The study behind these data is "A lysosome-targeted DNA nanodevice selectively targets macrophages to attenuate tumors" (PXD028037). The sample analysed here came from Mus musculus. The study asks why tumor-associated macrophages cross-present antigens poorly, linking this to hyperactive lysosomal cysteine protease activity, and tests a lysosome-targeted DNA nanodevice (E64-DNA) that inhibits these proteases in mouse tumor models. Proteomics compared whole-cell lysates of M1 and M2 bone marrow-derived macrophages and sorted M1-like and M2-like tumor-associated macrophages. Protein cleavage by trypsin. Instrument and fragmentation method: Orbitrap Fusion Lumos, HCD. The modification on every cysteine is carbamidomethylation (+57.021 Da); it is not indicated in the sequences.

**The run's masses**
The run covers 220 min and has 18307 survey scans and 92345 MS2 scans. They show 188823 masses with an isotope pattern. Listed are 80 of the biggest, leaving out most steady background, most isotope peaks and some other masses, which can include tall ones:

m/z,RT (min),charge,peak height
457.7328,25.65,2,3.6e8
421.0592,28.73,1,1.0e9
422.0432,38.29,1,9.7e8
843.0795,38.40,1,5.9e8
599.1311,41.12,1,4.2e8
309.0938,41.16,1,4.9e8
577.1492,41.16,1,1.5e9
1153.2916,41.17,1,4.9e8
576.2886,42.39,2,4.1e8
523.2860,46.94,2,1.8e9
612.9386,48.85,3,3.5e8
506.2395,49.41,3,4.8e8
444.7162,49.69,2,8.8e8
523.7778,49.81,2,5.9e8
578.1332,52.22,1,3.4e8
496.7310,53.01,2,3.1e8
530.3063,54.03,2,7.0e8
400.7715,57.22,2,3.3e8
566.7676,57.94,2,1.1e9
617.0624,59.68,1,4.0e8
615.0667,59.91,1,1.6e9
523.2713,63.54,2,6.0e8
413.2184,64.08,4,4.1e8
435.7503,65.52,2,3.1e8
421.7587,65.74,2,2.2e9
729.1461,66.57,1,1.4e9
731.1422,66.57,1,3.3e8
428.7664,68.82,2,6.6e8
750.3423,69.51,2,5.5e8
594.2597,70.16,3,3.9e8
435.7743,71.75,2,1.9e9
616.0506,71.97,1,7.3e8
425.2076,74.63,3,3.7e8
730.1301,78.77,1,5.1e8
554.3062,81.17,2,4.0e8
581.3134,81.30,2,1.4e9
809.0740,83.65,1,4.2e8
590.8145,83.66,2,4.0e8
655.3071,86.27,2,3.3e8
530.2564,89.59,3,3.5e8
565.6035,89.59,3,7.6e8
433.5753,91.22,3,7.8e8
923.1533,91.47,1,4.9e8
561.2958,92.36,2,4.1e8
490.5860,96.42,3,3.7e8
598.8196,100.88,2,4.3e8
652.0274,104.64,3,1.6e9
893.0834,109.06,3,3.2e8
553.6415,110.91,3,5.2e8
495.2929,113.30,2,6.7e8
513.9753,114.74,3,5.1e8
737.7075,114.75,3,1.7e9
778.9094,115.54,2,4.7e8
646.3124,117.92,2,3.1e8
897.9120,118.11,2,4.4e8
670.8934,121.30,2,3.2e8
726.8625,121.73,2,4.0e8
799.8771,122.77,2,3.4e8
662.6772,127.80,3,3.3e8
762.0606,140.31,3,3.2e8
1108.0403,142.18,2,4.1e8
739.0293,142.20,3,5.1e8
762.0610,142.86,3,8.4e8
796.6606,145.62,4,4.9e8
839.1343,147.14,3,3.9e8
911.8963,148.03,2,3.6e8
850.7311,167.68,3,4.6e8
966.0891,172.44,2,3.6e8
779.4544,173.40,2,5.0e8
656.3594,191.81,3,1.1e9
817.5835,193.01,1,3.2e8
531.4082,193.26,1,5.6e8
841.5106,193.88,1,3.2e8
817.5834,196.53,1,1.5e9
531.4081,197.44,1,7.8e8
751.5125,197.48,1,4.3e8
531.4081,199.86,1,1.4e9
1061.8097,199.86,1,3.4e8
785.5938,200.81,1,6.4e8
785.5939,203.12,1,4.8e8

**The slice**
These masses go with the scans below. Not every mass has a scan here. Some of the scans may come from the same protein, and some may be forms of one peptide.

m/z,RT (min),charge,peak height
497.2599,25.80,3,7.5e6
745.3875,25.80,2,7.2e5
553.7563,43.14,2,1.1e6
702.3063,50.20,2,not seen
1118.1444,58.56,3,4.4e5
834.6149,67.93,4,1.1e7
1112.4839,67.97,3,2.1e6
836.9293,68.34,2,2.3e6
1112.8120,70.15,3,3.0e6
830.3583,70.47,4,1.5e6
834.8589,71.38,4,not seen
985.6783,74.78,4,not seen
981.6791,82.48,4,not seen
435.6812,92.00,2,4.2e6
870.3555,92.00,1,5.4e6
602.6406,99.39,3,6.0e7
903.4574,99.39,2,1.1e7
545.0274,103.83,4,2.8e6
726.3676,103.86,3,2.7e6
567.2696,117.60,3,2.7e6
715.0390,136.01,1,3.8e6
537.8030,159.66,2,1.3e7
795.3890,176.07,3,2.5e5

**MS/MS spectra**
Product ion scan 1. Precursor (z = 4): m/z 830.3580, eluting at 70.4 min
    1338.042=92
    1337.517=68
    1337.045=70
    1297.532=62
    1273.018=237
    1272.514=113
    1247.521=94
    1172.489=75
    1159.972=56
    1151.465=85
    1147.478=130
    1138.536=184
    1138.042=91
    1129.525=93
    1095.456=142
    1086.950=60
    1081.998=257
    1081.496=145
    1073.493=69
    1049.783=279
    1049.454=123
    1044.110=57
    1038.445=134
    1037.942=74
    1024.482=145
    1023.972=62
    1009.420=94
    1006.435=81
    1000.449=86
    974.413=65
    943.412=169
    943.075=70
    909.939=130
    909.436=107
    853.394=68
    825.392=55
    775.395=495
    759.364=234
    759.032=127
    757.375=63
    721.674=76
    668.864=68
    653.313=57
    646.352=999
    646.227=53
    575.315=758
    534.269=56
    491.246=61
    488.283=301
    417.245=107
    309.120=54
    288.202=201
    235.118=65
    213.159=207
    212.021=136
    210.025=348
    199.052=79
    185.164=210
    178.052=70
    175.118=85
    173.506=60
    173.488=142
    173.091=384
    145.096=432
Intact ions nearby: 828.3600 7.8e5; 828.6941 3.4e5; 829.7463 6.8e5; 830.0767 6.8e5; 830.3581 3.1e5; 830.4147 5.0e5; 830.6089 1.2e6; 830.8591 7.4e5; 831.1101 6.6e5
Top candidate: TAMSTPHVAEPAENEHDEQDEN(-nh3)GAEASAELR
Reliability: 35%
Other possibilities: n/a
Protein: Moesin (Msn, P26041), if the peptide is right
Ion assignments: y1 at 175.118, y2 at 288.202, y3 at 417.245, y4 at 488.283, y5 at 575.315, y6 at 646.352, y7 at 775.395, y21++ at 1147.478, y23++ at 1247.521, y26+++ at 943.075, y29+++ at 1049.454, b2 at 173.091, b8 at 825.392, b19++ at 1037.942, b20++ at 1095.456, b21++ at 1159.972, b24++ at 1272.514, b25++ at 1337.045, b20-NH3++ at 1086.950, b21-NH3++ at 1151.465, a2 at 145.096, internal-PH at 235.118, internal-PHVAE at 534.269, y26+++ M+1 at 943.412, b19++ M+1 at 1038.445, y29+++ M+1 at 1049.783, b24++ M+1 at 1273.018

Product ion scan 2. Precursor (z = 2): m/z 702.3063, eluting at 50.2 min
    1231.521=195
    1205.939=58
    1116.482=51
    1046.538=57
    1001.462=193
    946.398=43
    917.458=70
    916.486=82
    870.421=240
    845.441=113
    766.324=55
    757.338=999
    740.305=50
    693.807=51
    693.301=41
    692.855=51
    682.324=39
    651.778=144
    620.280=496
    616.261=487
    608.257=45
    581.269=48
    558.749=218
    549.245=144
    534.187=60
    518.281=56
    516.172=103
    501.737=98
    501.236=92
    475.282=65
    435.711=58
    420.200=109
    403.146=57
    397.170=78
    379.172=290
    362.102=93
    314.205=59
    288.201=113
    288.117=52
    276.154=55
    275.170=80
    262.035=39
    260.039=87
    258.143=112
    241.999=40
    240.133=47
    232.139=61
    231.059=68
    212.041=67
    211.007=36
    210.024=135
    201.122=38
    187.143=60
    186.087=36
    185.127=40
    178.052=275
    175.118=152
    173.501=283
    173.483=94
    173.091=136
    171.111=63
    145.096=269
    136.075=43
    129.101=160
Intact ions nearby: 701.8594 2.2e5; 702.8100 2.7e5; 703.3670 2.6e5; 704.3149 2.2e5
Top candidate: TAN(deam)DMIHAENMR
Reliability: 99%
Other possibilities: n/a
Protein: Moesin (Msn, P26041)
Ion assignments: y1 at 175.118, y3 at 420.200, y4 at 549.245, y5 at 620.280, y6 at 757.338, y6++ at 379.172, y7 at 870.421, y7++ at 435.711, y8 at 1001.462, y8++ at 501.236, y9 at 1116.482, y9++ at 558.749, y10 at 1231.521, y10++ at 616.261, y11++ at 651.778, b2 at 173.091, b3 at 288.117, b4 at 403.146, b5 at 534.187, y6-NH3 at 740.305, b5-H2O at 516.172, b7-H2O at 766.324, a2 at 145.096, precursor-H2O++ at 693.301, internal-N(deam)D at 231.059, internal-N(deam)DM at 362.102, y8++ M+1 at 501.737, precursor-H2O++ M+1 at 693.807

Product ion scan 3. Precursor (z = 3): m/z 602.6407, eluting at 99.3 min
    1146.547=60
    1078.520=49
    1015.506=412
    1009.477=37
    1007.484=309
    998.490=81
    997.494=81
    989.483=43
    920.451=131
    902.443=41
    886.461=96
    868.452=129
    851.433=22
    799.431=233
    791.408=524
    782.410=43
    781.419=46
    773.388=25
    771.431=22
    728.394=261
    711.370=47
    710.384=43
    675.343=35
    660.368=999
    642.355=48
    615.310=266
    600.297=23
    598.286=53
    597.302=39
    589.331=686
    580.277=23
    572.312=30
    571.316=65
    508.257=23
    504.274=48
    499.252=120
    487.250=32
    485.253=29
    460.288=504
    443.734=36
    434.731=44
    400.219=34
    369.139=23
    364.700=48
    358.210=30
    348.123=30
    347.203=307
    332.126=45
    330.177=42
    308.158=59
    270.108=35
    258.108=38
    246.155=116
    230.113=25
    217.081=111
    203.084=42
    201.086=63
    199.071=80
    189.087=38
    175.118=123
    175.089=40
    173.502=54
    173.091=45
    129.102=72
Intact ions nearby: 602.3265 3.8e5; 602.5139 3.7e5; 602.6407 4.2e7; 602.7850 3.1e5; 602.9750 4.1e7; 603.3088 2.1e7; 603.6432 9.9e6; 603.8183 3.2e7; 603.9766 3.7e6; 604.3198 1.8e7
Top candidate: KTQEQLASEMAELTAR
Reliability: 99%
Other possibilities: n/a
Protein: Moesin (Msn, P26041)
Ion assignments: y1 at 175.118, y2 at 246.155, y3 at 347.203, y4 at 460.288, y5 at 589.331, y6 at 660.368, y7 at 791.408, y8 at 920.451, y9 at 1007.484, y10 at 1078.520, b3 at 358.210, b4 at 487.250, b5 at 615.310, b5++ at 308.158, b6 at 728.394, b6++ at 364.700, b7 at 799.431, b7++ at 400.219, b8 at 886.461, b8++ at 443.734, b9 at 1015.506, b9++ at 508.257, b10 at 1146.547, y3-NH3 at 330.177, y5-H2O at 571.316, y6-H2O at 642.355, y8-H2O at 902.443, b5-H2O at 597.302, b5-NH3 at 598.286, b6-H2O at 710.384, b6-NH3 at 711.370, b7-H2O at 781.419, b7-NH3 at 782.410, b8-H2O at 868.452, b8-H2O++ at 434.731, b9-H2O at 997.494, b9-H2O++ at 499.252, internal-TA at 173.091, internal-MA-CO at 175.089, internal-SE-CO at 189.087, internal-SE-H2O at 199.071, internal-AE at 201.086, internal-MA at 203.084, internal-SE at 217.081, internal-TQ at 230.113, internal-QE at 258.108, internal-EMA at 332.126, internal-SEM at 348.123, b9-H2O M+1 at 998.490

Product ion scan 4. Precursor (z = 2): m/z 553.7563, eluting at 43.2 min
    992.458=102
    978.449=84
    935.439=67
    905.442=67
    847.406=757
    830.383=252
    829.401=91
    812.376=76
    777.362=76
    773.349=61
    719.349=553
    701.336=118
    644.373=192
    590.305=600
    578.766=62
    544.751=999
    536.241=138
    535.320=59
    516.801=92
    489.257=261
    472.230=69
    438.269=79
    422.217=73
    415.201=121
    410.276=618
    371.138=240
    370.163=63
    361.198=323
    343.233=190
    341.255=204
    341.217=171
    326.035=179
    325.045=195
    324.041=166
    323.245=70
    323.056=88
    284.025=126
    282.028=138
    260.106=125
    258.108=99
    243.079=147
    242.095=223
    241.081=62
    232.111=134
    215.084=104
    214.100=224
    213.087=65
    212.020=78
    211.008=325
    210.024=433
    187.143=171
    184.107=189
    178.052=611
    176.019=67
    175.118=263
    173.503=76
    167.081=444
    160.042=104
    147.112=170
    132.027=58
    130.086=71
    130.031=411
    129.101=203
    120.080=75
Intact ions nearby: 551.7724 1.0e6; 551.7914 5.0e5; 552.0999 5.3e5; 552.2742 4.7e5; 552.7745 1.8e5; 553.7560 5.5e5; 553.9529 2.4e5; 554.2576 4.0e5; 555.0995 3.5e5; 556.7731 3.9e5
Top candidate: QMQETQWR
Reliability: 99%
Other possibilities: n/a
Protein: Torsin-3A (Tor3a, Q9ER38)
Ion assignments: y1 at 175.118, y2 at 361.198, y3 at 489.257, y4 at 590.305, y5 at 719.349, y6 at 847.406, y7 at 978.449, b2 at 260.106, y3-NH3 at 472.230, y5-H2O at 701.336, y6-H2O at 829.401, y6-NH3 at 830.383, y6-H2O++ at 415.201, b2-H2O at 242.095, b2-NH3 at 243.079, b3-NH3 at 371.138, a2 at 232.111, precursor-H2O++ at 544.751, internal-QE at 258.108

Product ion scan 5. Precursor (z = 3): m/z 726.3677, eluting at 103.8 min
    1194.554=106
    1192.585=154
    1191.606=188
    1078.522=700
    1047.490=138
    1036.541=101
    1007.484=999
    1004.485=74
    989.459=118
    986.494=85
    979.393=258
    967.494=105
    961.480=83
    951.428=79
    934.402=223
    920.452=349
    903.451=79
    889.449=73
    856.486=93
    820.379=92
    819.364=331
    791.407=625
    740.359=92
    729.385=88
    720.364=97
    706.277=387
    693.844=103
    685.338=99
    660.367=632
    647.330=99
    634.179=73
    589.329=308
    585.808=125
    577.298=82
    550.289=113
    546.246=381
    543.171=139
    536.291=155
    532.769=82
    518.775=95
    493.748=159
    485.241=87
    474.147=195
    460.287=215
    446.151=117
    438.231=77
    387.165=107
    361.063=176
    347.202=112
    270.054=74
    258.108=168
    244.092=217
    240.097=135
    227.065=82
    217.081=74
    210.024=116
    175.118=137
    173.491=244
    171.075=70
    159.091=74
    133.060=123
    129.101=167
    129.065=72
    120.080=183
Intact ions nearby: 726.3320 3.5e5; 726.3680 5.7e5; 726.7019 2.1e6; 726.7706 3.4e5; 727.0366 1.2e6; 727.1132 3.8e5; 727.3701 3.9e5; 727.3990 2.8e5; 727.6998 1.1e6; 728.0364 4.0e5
Compared with scan 3, this peptide measures about 371.18 Da heavier. The peaks in common include that scan's y3, y4, y5, y6, y7, y8, y9 and y10. Moved by the same mass, divided by the ion's charge: that scan's b3 to 729.385 (b6 here), b5 to 986.494 (b8 here), b5++ to 493.748 (b8++ here), b6++ to 550.289 (b9++ here), b7++ to 585.808 (b10++ here).
Top candidate: DQKKTQEQLASEMAELTAR
Reliability: 99%
Other possibilities: n/a
Protein: Moesin (Msn, P26041)
Ion assignments: y1 at 175.118, y3 at 347.202, y4 at 460.287, y5 at 589.329, y6 at 660.367, y7 at 791.407, y8 at 920.452, y9 at 1007.484, y10 at 1078.522, y11 at 1191.606, y16++ at 903.451, y17++ at 967.494, b2 at 244.092, b6 at 729.385, b8 at 986.494, b8++ at 493.748, b9++ at 550.289, b10++ at 585.808, b12++ at 693.844, y9-H2O at 989.459, b2-NH3 at 227.065, b8-NH3++ at 485.241, b10-NH3++ at 577.298, b12-NH3++ at 685.338, precursor-H2O+++ at 720.364, internal-SE at 217.081, internal-QE-H2O at 240.097, internal-QE at 258.108

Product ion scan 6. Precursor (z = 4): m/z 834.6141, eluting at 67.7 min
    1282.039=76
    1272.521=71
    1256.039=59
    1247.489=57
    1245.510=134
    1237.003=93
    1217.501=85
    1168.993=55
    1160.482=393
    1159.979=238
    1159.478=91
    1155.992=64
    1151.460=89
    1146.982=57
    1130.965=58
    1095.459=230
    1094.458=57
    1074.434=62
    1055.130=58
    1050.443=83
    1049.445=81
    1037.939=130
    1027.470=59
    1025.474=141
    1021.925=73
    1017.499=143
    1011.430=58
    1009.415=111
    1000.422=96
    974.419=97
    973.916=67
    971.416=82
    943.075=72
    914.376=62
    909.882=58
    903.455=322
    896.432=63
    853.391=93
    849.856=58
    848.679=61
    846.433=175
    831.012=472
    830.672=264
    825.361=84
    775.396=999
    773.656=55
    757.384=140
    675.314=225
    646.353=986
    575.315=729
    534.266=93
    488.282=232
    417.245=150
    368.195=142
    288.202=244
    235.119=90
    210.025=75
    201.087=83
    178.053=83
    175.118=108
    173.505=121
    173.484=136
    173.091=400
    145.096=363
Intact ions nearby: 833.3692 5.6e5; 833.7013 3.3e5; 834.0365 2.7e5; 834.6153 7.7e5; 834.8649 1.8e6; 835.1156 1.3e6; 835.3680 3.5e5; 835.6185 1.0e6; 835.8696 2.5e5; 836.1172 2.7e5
Top candidate: TAMSTPHVAEPAENEHDEQDENGAEASAELR
Reliability: 99%
Other possibilities: n/a
Protein: Moesin (Msn, P26041)
Ion assignments: y1 at 175.118, y2 at 288.202, y3 at 417.245, y4 at 488.282, y5 at 575.315, y6 at 646.353, y7 at 775.396, y8 at 846.433, y9 at 903.455, y10 at 1017.499, y21++ at 1155.992, y23++ at 1256.039, y29+++ at 1055.130, b2 at 173.091, b9 at 896.432, b10 at 1025.474, b18++ at 973.916, b19++ at 1037.939, b20++ at 1095.459, b21++ at 1159.979, b21+++ at 773.656, b23++ at 1245.510, b23+++ at 830.672, y7-H2O at 757.384, y21-H2O++ at 1146.982, b21-NH3++ at 1151.460, b23-NH3++ at 1237.003, b24-NH3++ at 1272.521, a2 at 145.096, internal-AE at 201.087, internal-PH at 235.119, internal-PHVAE at 534.266, b23+++ M+1 at 831.012, b18++ M+1 at 974.419, b21++ M+1 at 1160.482

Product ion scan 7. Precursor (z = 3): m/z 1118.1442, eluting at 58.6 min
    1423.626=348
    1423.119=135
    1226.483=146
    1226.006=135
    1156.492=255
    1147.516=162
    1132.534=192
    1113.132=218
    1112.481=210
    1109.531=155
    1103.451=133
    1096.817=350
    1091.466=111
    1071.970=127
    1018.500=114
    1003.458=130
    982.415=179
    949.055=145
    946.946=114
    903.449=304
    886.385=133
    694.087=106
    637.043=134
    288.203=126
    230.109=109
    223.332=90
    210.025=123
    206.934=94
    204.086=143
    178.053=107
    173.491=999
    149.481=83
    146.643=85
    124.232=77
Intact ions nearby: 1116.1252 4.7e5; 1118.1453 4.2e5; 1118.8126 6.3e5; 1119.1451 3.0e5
Top candidate: TAM(ox)STPHVAEPAENEHDEQDEN(deam)GAEASAELR
Reliability: 60%
Other possibilities: n/a
Protein: Moesin (Msn, P26041), if the peptide is right
Ion assignments: y2 at 288.203, y9 at 903.449, y10 at 1018.500, y11 at 1147.516, y16++ at 886.385, y21++ at 1156.492, y26++ at 1423.119, b20++ at 1103.451, precursor-CH4SO+++ at 1096.817, precursor-NH3+++ at 1112.481, y26++ M+1 at 1423.626

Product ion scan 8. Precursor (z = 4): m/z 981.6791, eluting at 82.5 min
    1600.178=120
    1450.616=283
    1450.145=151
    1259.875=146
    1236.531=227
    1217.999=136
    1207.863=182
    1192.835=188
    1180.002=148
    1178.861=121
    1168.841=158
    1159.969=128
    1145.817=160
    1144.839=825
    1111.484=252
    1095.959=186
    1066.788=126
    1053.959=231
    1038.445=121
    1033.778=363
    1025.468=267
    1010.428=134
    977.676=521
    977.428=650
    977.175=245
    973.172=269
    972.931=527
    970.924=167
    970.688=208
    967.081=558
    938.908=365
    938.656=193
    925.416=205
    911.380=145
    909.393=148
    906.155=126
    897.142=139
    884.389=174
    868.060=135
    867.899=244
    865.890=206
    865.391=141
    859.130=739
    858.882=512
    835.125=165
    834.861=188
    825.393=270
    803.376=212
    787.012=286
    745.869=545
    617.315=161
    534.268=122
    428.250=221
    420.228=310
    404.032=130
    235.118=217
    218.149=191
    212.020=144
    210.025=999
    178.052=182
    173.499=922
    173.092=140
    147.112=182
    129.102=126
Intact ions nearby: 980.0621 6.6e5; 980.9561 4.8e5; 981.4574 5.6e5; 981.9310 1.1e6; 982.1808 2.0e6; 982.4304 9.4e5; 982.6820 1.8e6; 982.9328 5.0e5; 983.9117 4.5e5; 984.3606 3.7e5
Compared with scan 6, this peptide measures about 588.26 Da heavier. The peaks in common include that scan's b2, b10 and b21++. Moved by the same mass, divided by the ion's charge: scan 6's y21++ to 1450.145 (y27++ here).
Top candidate: TAMSTPHVAEPAENEHDEQDEN(deam)GAEASAELRADAMAK
Reliability: 90%
Other possibilities: n/a
Protein: Moesin (Msn, P26041)
Ion assignments: y1 at 147.112, y2 at 218.149, y4 at 420.228, y12++ at 617.315, y15++ at 745.869, y16++ at 803.376, y17++ at 867.899, y18++ at 925.416, y20++ at 1053.959, y21++ at 1111.484, y22++ at 1180.002, y22+++ at 787.012, y27++ at 1450.145, y27+++ at 967.081, y29+++ at 1033.778, y30+++ at 1066.788, y32+++ at 1144.839, y35++++ at 938.656, b2 at 173.092, b8 at 825.393, b10 at 1025.468, b17++ at 909.393, b21++ at 1159.969, b33+++ at 1168.841, b36+++ at 1259.875, y1-H2O at 129.102, y17-H2O++ at 858.882, precursor-H2O++++ at 977.175, precursor-NH3++++ at 977.428, internal-PH at 235.118, internal-PHVAE at 534.268, y35++++ M+1 at 938.908, precursor-NH3++++ M+1 at 977.676

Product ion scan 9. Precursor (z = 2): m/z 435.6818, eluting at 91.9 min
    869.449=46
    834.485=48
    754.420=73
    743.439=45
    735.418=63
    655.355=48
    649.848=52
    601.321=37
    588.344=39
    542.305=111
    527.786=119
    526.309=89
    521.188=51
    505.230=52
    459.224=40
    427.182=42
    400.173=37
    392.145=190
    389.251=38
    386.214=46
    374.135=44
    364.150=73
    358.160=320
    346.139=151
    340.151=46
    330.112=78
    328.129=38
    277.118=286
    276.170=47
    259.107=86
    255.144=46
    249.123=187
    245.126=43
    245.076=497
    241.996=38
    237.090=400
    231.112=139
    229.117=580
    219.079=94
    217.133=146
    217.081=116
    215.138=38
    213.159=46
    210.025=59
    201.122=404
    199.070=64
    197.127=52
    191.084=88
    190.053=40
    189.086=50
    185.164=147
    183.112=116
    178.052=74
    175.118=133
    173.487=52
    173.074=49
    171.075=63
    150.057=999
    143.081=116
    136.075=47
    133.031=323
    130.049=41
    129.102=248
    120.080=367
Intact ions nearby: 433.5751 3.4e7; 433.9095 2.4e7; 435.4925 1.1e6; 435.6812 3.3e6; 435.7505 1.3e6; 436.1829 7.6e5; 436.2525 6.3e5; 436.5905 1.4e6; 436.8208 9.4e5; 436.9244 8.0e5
Top candidate: IDEFESM
Reliability: 90%
Other possibilities: n/a
Protein: Moesin (Msn, P26041) (or a close relative)
Ion assignments: y1 at 150.057, y2 at 237.090, b2 at 229.117, b3 at 358.160, b4 at 505.230, y2-H2O at 219.079, b3-H2O at 340.151, a2 at 201.122, internal-FES-H2O at 346.139, internal-FES at 364.150, internal-DEF-H2O at 374.135, internal-DEF at 392.145, internal-DEFE at 521.188, immonium F at 120.080
Another precursor seems to contribute: IVEVPFKGDVEHTIR, 4+, precursor 435.49. Ions: y1 at 175.118, b2 at 213.159, y3 at 389.251, y4 at 526.309, y5 at 655.355, y6 at 754.420, y7 at 869.449

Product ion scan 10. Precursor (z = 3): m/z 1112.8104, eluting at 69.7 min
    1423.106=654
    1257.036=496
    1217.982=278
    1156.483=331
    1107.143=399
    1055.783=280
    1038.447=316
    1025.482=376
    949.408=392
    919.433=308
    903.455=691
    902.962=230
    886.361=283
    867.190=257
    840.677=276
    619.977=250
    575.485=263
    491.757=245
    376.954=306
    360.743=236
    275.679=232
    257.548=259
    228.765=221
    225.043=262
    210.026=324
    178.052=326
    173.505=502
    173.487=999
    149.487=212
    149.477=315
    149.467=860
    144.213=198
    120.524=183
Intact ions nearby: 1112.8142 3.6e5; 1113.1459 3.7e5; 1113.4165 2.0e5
Relative to scan 6, this peptide measures about 0.98 Da heavier. Shared peaks include scan 6's b10 and y9. Moved by the same mass, divided by the ion's charge: scan 6's y21++ to 1156.483.
Top candidate: TAMSTPHVAEPAENEHDEQDEN(deam)GAEASAELR
Reliability: 55%
Other possibilities: TAMSTPHVAEPAEN(deam)EHDEQDENGAEASAELR (5%)
Protein: Moesin (Msn, P26041), if the peptide is right
Ion assignments for the first candidate: y9 at 903.455, y16++ at 886.361, y21++ at 1156.483, y26++ at 1423.106, b10 at 1025.482, precursor-NH3+++ at 1107.143

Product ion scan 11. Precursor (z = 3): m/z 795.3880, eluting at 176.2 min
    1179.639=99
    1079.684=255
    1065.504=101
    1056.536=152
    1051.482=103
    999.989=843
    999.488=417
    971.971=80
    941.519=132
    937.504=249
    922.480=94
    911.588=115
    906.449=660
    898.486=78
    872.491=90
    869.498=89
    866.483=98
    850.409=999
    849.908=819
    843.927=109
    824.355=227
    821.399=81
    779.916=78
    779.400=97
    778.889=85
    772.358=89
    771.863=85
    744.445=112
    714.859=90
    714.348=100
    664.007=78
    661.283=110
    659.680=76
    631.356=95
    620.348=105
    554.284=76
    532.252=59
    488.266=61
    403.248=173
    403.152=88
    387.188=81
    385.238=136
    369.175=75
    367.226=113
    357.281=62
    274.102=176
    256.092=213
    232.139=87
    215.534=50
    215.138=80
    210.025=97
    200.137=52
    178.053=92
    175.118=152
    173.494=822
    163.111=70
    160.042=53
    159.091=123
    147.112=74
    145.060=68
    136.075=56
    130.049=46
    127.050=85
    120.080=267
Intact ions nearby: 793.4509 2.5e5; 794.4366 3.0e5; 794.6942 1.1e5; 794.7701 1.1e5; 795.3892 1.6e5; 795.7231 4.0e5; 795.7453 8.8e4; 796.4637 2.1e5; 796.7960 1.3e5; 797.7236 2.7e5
Top candidate: GSELWLGVDALGLNIYEQNDR with a sodium ion in place of a proton (+21.982 Da); the site is not settled
Reliability: 90%
Other possibilities: n/a
Protein: Moesin (Msn, P26041)
Ion assignments: y1 at 175.118, y4 at 532.252, y5 at 661.283, y6 at 824.355, y8 at 1051.482, y13++ at 771.863, y14++ at 821.399, y15++ at 849.908, y16++ at 906.449, y17++ at 999.488, b2 at 145.060, b3 at 274.102, b4 at 387.188, b2-H2O at 127.050, b3-H2O at 256.092, b4-H2O at 369.175, immonium Y at 136.075, immonium W at 159.091, y13++ M+1 at 772.358, y15++ M+1 at 850.409, y17++ M+1 at 999.989

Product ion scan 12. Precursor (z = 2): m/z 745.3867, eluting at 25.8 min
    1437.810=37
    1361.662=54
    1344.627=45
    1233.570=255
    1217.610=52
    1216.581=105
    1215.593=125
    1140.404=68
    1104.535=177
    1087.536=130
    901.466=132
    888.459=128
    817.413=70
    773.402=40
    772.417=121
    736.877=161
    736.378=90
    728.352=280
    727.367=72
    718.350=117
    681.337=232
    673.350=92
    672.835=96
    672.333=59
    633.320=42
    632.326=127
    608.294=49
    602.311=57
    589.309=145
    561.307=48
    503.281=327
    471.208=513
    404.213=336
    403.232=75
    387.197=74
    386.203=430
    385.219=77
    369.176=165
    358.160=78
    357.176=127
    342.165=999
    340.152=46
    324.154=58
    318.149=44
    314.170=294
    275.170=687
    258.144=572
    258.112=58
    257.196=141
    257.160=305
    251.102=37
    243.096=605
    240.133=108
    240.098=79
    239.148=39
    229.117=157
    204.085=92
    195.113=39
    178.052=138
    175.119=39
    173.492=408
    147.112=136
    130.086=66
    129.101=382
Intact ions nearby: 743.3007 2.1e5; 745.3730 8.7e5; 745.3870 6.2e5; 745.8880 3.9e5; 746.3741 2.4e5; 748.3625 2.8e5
Top candidate: KKESEAVEWQQK
Reliability: 99%
Other possibilities: n/a
Protein: Moesin (Msn, P26041)
Ion assignments: y1 at 147.112, y2 at 275.170, y3 at 403.232, y4 at 589.309, y5 at 718.350, y6 at 817.413, y7 at 888.459, y9 at 1104.535, y10 at 1233.570, y11 at 1361.662, y11++ at 681.337, b2 at 257.196, b5 at 602.311, b6 at 673.350, b7 at 772.417, b8 at 901.466, b9 at 1087.536, b10 at 1215.593, b10++ at 608.294, b11++ at 672.333, y1-H2O at 129.101, y1-NH3 at 130.086, y2-H2O at 257.160, y2-NH3 at 258.144, y3-H2O at 385.219, y3-NH3 at 386.203, y11-NH3 at 1344.627, y11-NH3++ at 672.835, precursor-H2O++ at 736.378, precursor-NH3++ at 736.877, internal-VE at 229.117

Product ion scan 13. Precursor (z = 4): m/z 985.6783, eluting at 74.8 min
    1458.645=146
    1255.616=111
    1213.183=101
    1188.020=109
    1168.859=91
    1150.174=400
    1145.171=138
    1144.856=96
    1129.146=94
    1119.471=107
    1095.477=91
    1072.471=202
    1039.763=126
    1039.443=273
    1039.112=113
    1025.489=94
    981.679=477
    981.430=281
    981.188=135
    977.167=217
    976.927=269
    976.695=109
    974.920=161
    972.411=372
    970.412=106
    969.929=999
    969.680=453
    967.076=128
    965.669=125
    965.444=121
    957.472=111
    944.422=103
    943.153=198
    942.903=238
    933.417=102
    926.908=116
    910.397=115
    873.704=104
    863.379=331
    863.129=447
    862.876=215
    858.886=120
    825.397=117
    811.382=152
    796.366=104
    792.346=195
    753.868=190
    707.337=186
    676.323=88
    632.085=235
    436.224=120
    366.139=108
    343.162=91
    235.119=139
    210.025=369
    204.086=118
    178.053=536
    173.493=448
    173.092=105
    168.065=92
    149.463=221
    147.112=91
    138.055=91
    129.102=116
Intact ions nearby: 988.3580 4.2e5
Compared with scan 8, this peptide measures about 16.00 Da heavier. Recurring here: that scan's b2, b8, b10 and y1. Shifted by that mass, divided by the ion's charge: that scan's y4 to 436.224, y15++ to 753.868, y16++ to 811.382, y18++ to 933.417, y21++ to 1119.471.
Top candidate: TAMSTPHVAEPAENEHDEQDEN(deam)GAEASAELRADAM(ox)AK
Reliability: 90%
Other possibilities: n/a
Protein: Moesin (Msn, P26041)
Ion assignments: y1 at 147.112, y4 at 436.224, y15++ at 753.868, y16++ at 811.382, y18++ at 933.417, y21++ at 1119.471, y22++ at 1188.020, y22+++ at 792.346, y27+++ at 972.411, y29+++ at 1039.112, y32+++ at 1150.174, b2 at 173.092, b8 at 825.397, b10 at 1025.489, b20++ at 1095.477, y1-H2O at 129.102, precursor-CH4SO++++ at 969.680, precursor-H2O++++ at 981.188, precursor-NH3++++ at 981.430, precursor-CH4SO++++ M+1 at 969.929, precursor-NH3++++ M+1 at 981.679, y29+++ M+1 at 1039.443

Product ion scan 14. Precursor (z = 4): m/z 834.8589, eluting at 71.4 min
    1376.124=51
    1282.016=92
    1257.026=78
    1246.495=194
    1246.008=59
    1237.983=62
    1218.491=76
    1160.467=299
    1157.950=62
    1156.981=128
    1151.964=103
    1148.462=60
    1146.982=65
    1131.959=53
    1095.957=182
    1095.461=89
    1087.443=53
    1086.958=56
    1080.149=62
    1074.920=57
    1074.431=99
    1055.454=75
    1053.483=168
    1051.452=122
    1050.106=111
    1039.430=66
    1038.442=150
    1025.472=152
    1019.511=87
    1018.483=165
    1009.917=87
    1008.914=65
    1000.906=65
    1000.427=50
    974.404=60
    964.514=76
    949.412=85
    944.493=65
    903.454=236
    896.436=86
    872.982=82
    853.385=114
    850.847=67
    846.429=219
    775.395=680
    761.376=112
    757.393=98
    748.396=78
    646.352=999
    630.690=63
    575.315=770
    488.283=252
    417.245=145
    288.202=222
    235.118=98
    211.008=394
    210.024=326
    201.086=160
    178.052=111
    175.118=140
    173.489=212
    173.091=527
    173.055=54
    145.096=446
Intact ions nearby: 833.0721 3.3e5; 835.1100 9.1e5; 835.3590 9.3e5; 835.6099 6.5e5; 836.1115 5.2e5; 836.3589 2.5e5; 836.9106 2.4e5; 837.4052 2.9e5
Compared with scan 6, this peptide measures about 0.98 Da heavier. Recurring here: scan 6's y2, y3, y4, y5, y6, y7, y8 and y9. Shifted by that mass, divided by the ion's charge: that scan's b18++ to 974.404, b19++ to 1038.442, b20++ to 1095.957, b21++ to 1160.467, b23++ to 1246.008.
Top candidate: TAMSTPHVAEPAEN(deam)EHDEQDENGAEASAELR
Reliability: 70%
Other possibilities: TAMSTPHVAEPAENEHDEQDEN(deam)GAEASAELR (15%)
Protein: Moesin (Msn, P26041)
Ion assignments for the first candidate: y1 at 175.118, y2 at 288.202, y3 at 417.245, y4 at 488.283, y5 at 575.315, y6 at 646.352, y7 at 775.395, y8 at 846.429, y9 at 903.454, y29+++ at 1055.454, b2 at 173.091, b9 at 896.436, b10 at 1025.472, b18++ at 974.404, b19++ at 1038.442, b20++ at 1095.957, b21++ at 1160.467, b23++ at 1246.008, y7-H2O at 757.393, b20-H2O++ at 1086.958, b20-NH3++ at 1087.443, b21-NH3++ at 1151.964, a2 at 145.096, internal-AE at 201.086, internal-PH at 235.118

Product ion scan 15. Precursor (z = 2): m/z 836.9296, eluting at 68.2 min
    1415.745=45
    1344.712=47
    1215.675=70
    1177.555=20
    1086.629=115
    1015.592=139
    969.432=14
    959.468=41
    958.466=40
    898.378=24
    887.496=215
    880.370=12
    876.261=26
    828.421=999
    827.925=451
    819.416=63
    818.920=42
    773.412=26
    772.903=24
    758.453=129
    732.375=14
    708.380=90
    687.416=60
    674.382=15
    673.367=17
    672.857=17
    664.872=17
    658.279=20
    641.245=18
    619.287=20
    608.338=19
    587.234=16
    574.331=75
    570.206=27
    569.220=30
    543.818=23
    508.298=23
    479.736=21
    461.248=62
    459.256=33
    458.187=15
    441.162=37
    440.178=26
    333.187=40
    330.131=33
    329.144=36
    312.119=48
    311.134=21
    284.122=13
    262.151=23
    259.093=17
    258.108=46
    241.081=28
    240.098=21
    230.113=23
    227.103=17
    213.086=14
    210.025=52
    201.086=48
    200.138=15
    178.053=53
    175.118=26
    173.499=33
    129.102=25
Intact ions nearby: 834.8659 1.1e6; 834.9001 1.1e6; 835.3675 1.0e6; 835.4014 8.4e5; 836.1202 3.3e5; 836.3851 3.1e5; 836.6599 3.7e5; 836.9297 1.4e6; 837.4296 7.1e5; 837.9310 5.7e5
Top candidate: QEAEEAKEALLQASR
Reliability: 99%
Other possibilities: n/a
Protein: Moesin (Msn, P26041)
Ion assignments: y1 at 175.118, y2 at 262.151, y3 at 333.187, y4 at 461.248, y5 at 574.331, y6 at 687.416, y7 at 758.453, y8 at 887.496, y9 at 1015.592, y9++ at 508.298, y10 at 1086.629, y10++ at 543.818, y11 at 1215.675, y11++ at 608.338, y12 at 1344.712, y12++ at 672.857, y13 at 1415.745, y13++ at 708.380, y14++ at 772.903, b2 at 258.108, b3 at 329.144, b4 at 458.187, b5 at 587.234, b2-H2O at 240.098, b2-NH3 at 241.081, b3-H2O at 311.134, b3-NH3 at 312.119, b4-H2O at 440.178, b4-NH3 at 441.162, b5-H2O at 569.220, b5-NH3 at 570.206, b6-NH3 at 641.245, b8-NH3 at 898.378, a2 at 230.113, precursor-H2O++ at 827.925, precursor-NH3++ at 828.421, internal-AK at 200.138, internal-EA at 201.086, internal-EE at 259.093, internal-EAE at 330.131, y14++ M+1 at 773.412

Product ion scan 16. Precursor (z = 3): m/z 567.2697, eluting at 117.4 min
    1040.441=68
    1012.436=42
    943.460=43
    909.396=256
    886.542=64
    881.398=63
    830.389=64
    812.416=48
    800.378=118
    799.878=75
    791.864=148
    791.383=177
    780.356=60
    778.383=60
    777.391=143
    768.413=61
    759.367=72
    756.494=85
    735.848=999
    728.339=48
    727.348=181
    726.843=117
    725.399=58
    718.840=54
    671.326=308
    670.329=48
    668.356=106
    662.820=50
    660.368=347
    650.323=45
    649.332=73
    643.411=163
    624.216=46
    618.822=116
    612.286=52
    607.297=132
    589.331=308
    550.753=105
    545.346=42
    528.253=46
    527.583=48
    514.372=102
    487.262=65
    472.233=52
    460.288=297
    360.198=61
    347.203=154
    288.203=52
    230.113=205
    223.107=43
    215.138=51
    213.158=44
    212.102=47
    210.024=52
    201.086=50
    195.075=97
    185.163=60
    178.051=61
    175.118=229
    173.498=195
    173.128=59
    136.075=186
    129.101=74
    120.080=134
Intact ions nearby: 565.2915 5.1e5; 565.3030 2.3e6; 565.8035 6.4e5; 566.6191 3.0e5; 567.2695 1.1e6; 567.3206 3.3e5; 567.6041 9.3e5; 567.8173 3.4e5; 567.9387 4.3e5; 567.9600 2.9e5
Against scan 3, the neutral mass is about 106.11 Da lighter. Shared peaks include that scan's y1, y3, y4, y5 and y6. Moved by the same mass: scan 3's b9 to 909.396 (b8 here), b10 to 1040.441 (b9 here).
Top candidate: TQEQLASEMAELTAR + a sodium ion in place of a proton (+21.982 Da) (site open)
Reliability: 90%
Other possibilities: n/a
Protein: Moesin (Msn, P26041)
Ion assignments: y1 at 175.118, y3 at 347.203, y4 at 460.288, y5 at 589.331, y6 at 660.368, y10++ at 550.753, y11++ at 607.297, y13++ at 735.848, y14++ at 799.878, b2 at 230.113, b6 at 671.326, b8 at 909.396, b9 at 1040.441, y9-NH3 at 1012.436, y12-NH3++ at 662.820, y13-H2O++ at 726.843, b2-H2O at 212.102, a8 at 881.398, internal-AE at 201.086, internal-LT at 215.138, y13-H2O++ M+1 at 727.348, y14++ M+1 at 800.378

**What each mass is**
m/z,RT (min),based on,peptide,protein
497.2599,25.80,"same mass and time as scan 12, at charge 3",KKESEAVEWQQK,Msn
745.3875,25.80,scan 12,KKESEAVEWQQK,Msn
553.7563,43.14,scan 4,QMQETQWR,Tor3a
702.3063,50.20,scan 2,TAN(deam)DMIHAENMR,Msn
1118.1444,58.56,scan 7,TAM(ox)STPHVAEPAENEHDEQDEN(deam)GAEASAELR (uncertain),"Msn, if the peptide is right"
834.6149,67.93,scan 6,TAMSTPHVAEPAENEHDEQDENGAEASAELR,Msn
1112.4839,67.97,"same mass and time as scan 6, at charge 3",TAMSTPHVAEPAENEHDEQDENGAEASAELR,Msn
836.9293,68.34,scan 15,QEAEEAKEALLQASR,Msn
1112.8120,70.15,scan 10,TAMSTPHVAEPAENEHDEQDEN(deam)GAEASAELR (uncertain),"Msn, if the peptide is right"
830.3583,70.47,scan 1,TAMSTPHVAEPAENEHDEQDEN(-nh3)GAEASAELR (only a guess),"Msn, if the peptide is right"
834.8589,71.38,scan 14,TAMSTPHVAEPAEN(deam)EHDEQDENGAEASAELR (site uncertain),Msn
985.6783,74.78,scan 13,TAMSTPHVAEPAENEHDEQDEN(deam)GAEASAELRADAM(ox)AK,Msn
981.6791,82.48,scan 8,TAMSTPHVAEPAENEHDEQDEN(deam)GAEASAELRADAMAK,Msn
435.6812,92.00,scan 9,IDEFESM,Msn (or a close relative)
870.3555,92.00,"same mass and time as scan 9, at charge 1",IDEFESM,Msn (or a close relative)
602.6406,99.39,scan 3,KTQEQLASEMAELTAR,Msn
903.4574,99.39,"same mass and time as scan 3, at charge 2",KTQEQLASEMAELTAR,Msn
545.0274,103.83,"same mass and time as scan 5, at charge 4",DQKKTQEQLASEMAELTAR,Msn
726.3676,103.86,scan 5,DQKKTQEQLASEMAELTAR,Msn
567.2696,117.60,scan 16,"TQEQLASEMAELTAR plus a sodium ion in place of a proton (+21.982 Da), site not determined",Msn
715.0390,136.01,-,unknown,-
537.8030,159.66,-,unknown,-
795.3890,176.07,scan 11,GSELWLGVDALGLNIYEQNDR with a sodium ion in place of a proton (+21.982 Da) (unlocalised),Msn

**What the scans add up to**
- Scans 2, 3, 5, 6, 8, 9, 11, 12, 13, 14, 15 and 16: 10 peptides of Moesin (Msn, P26041). These scans cover residues 213-233, 394-427, 437-448, 465-501, 539-550 and 571-577 of its 577 residues. 1 of the peptides could also come from a close relative. Scans 1, 7 and 10 may belong here too.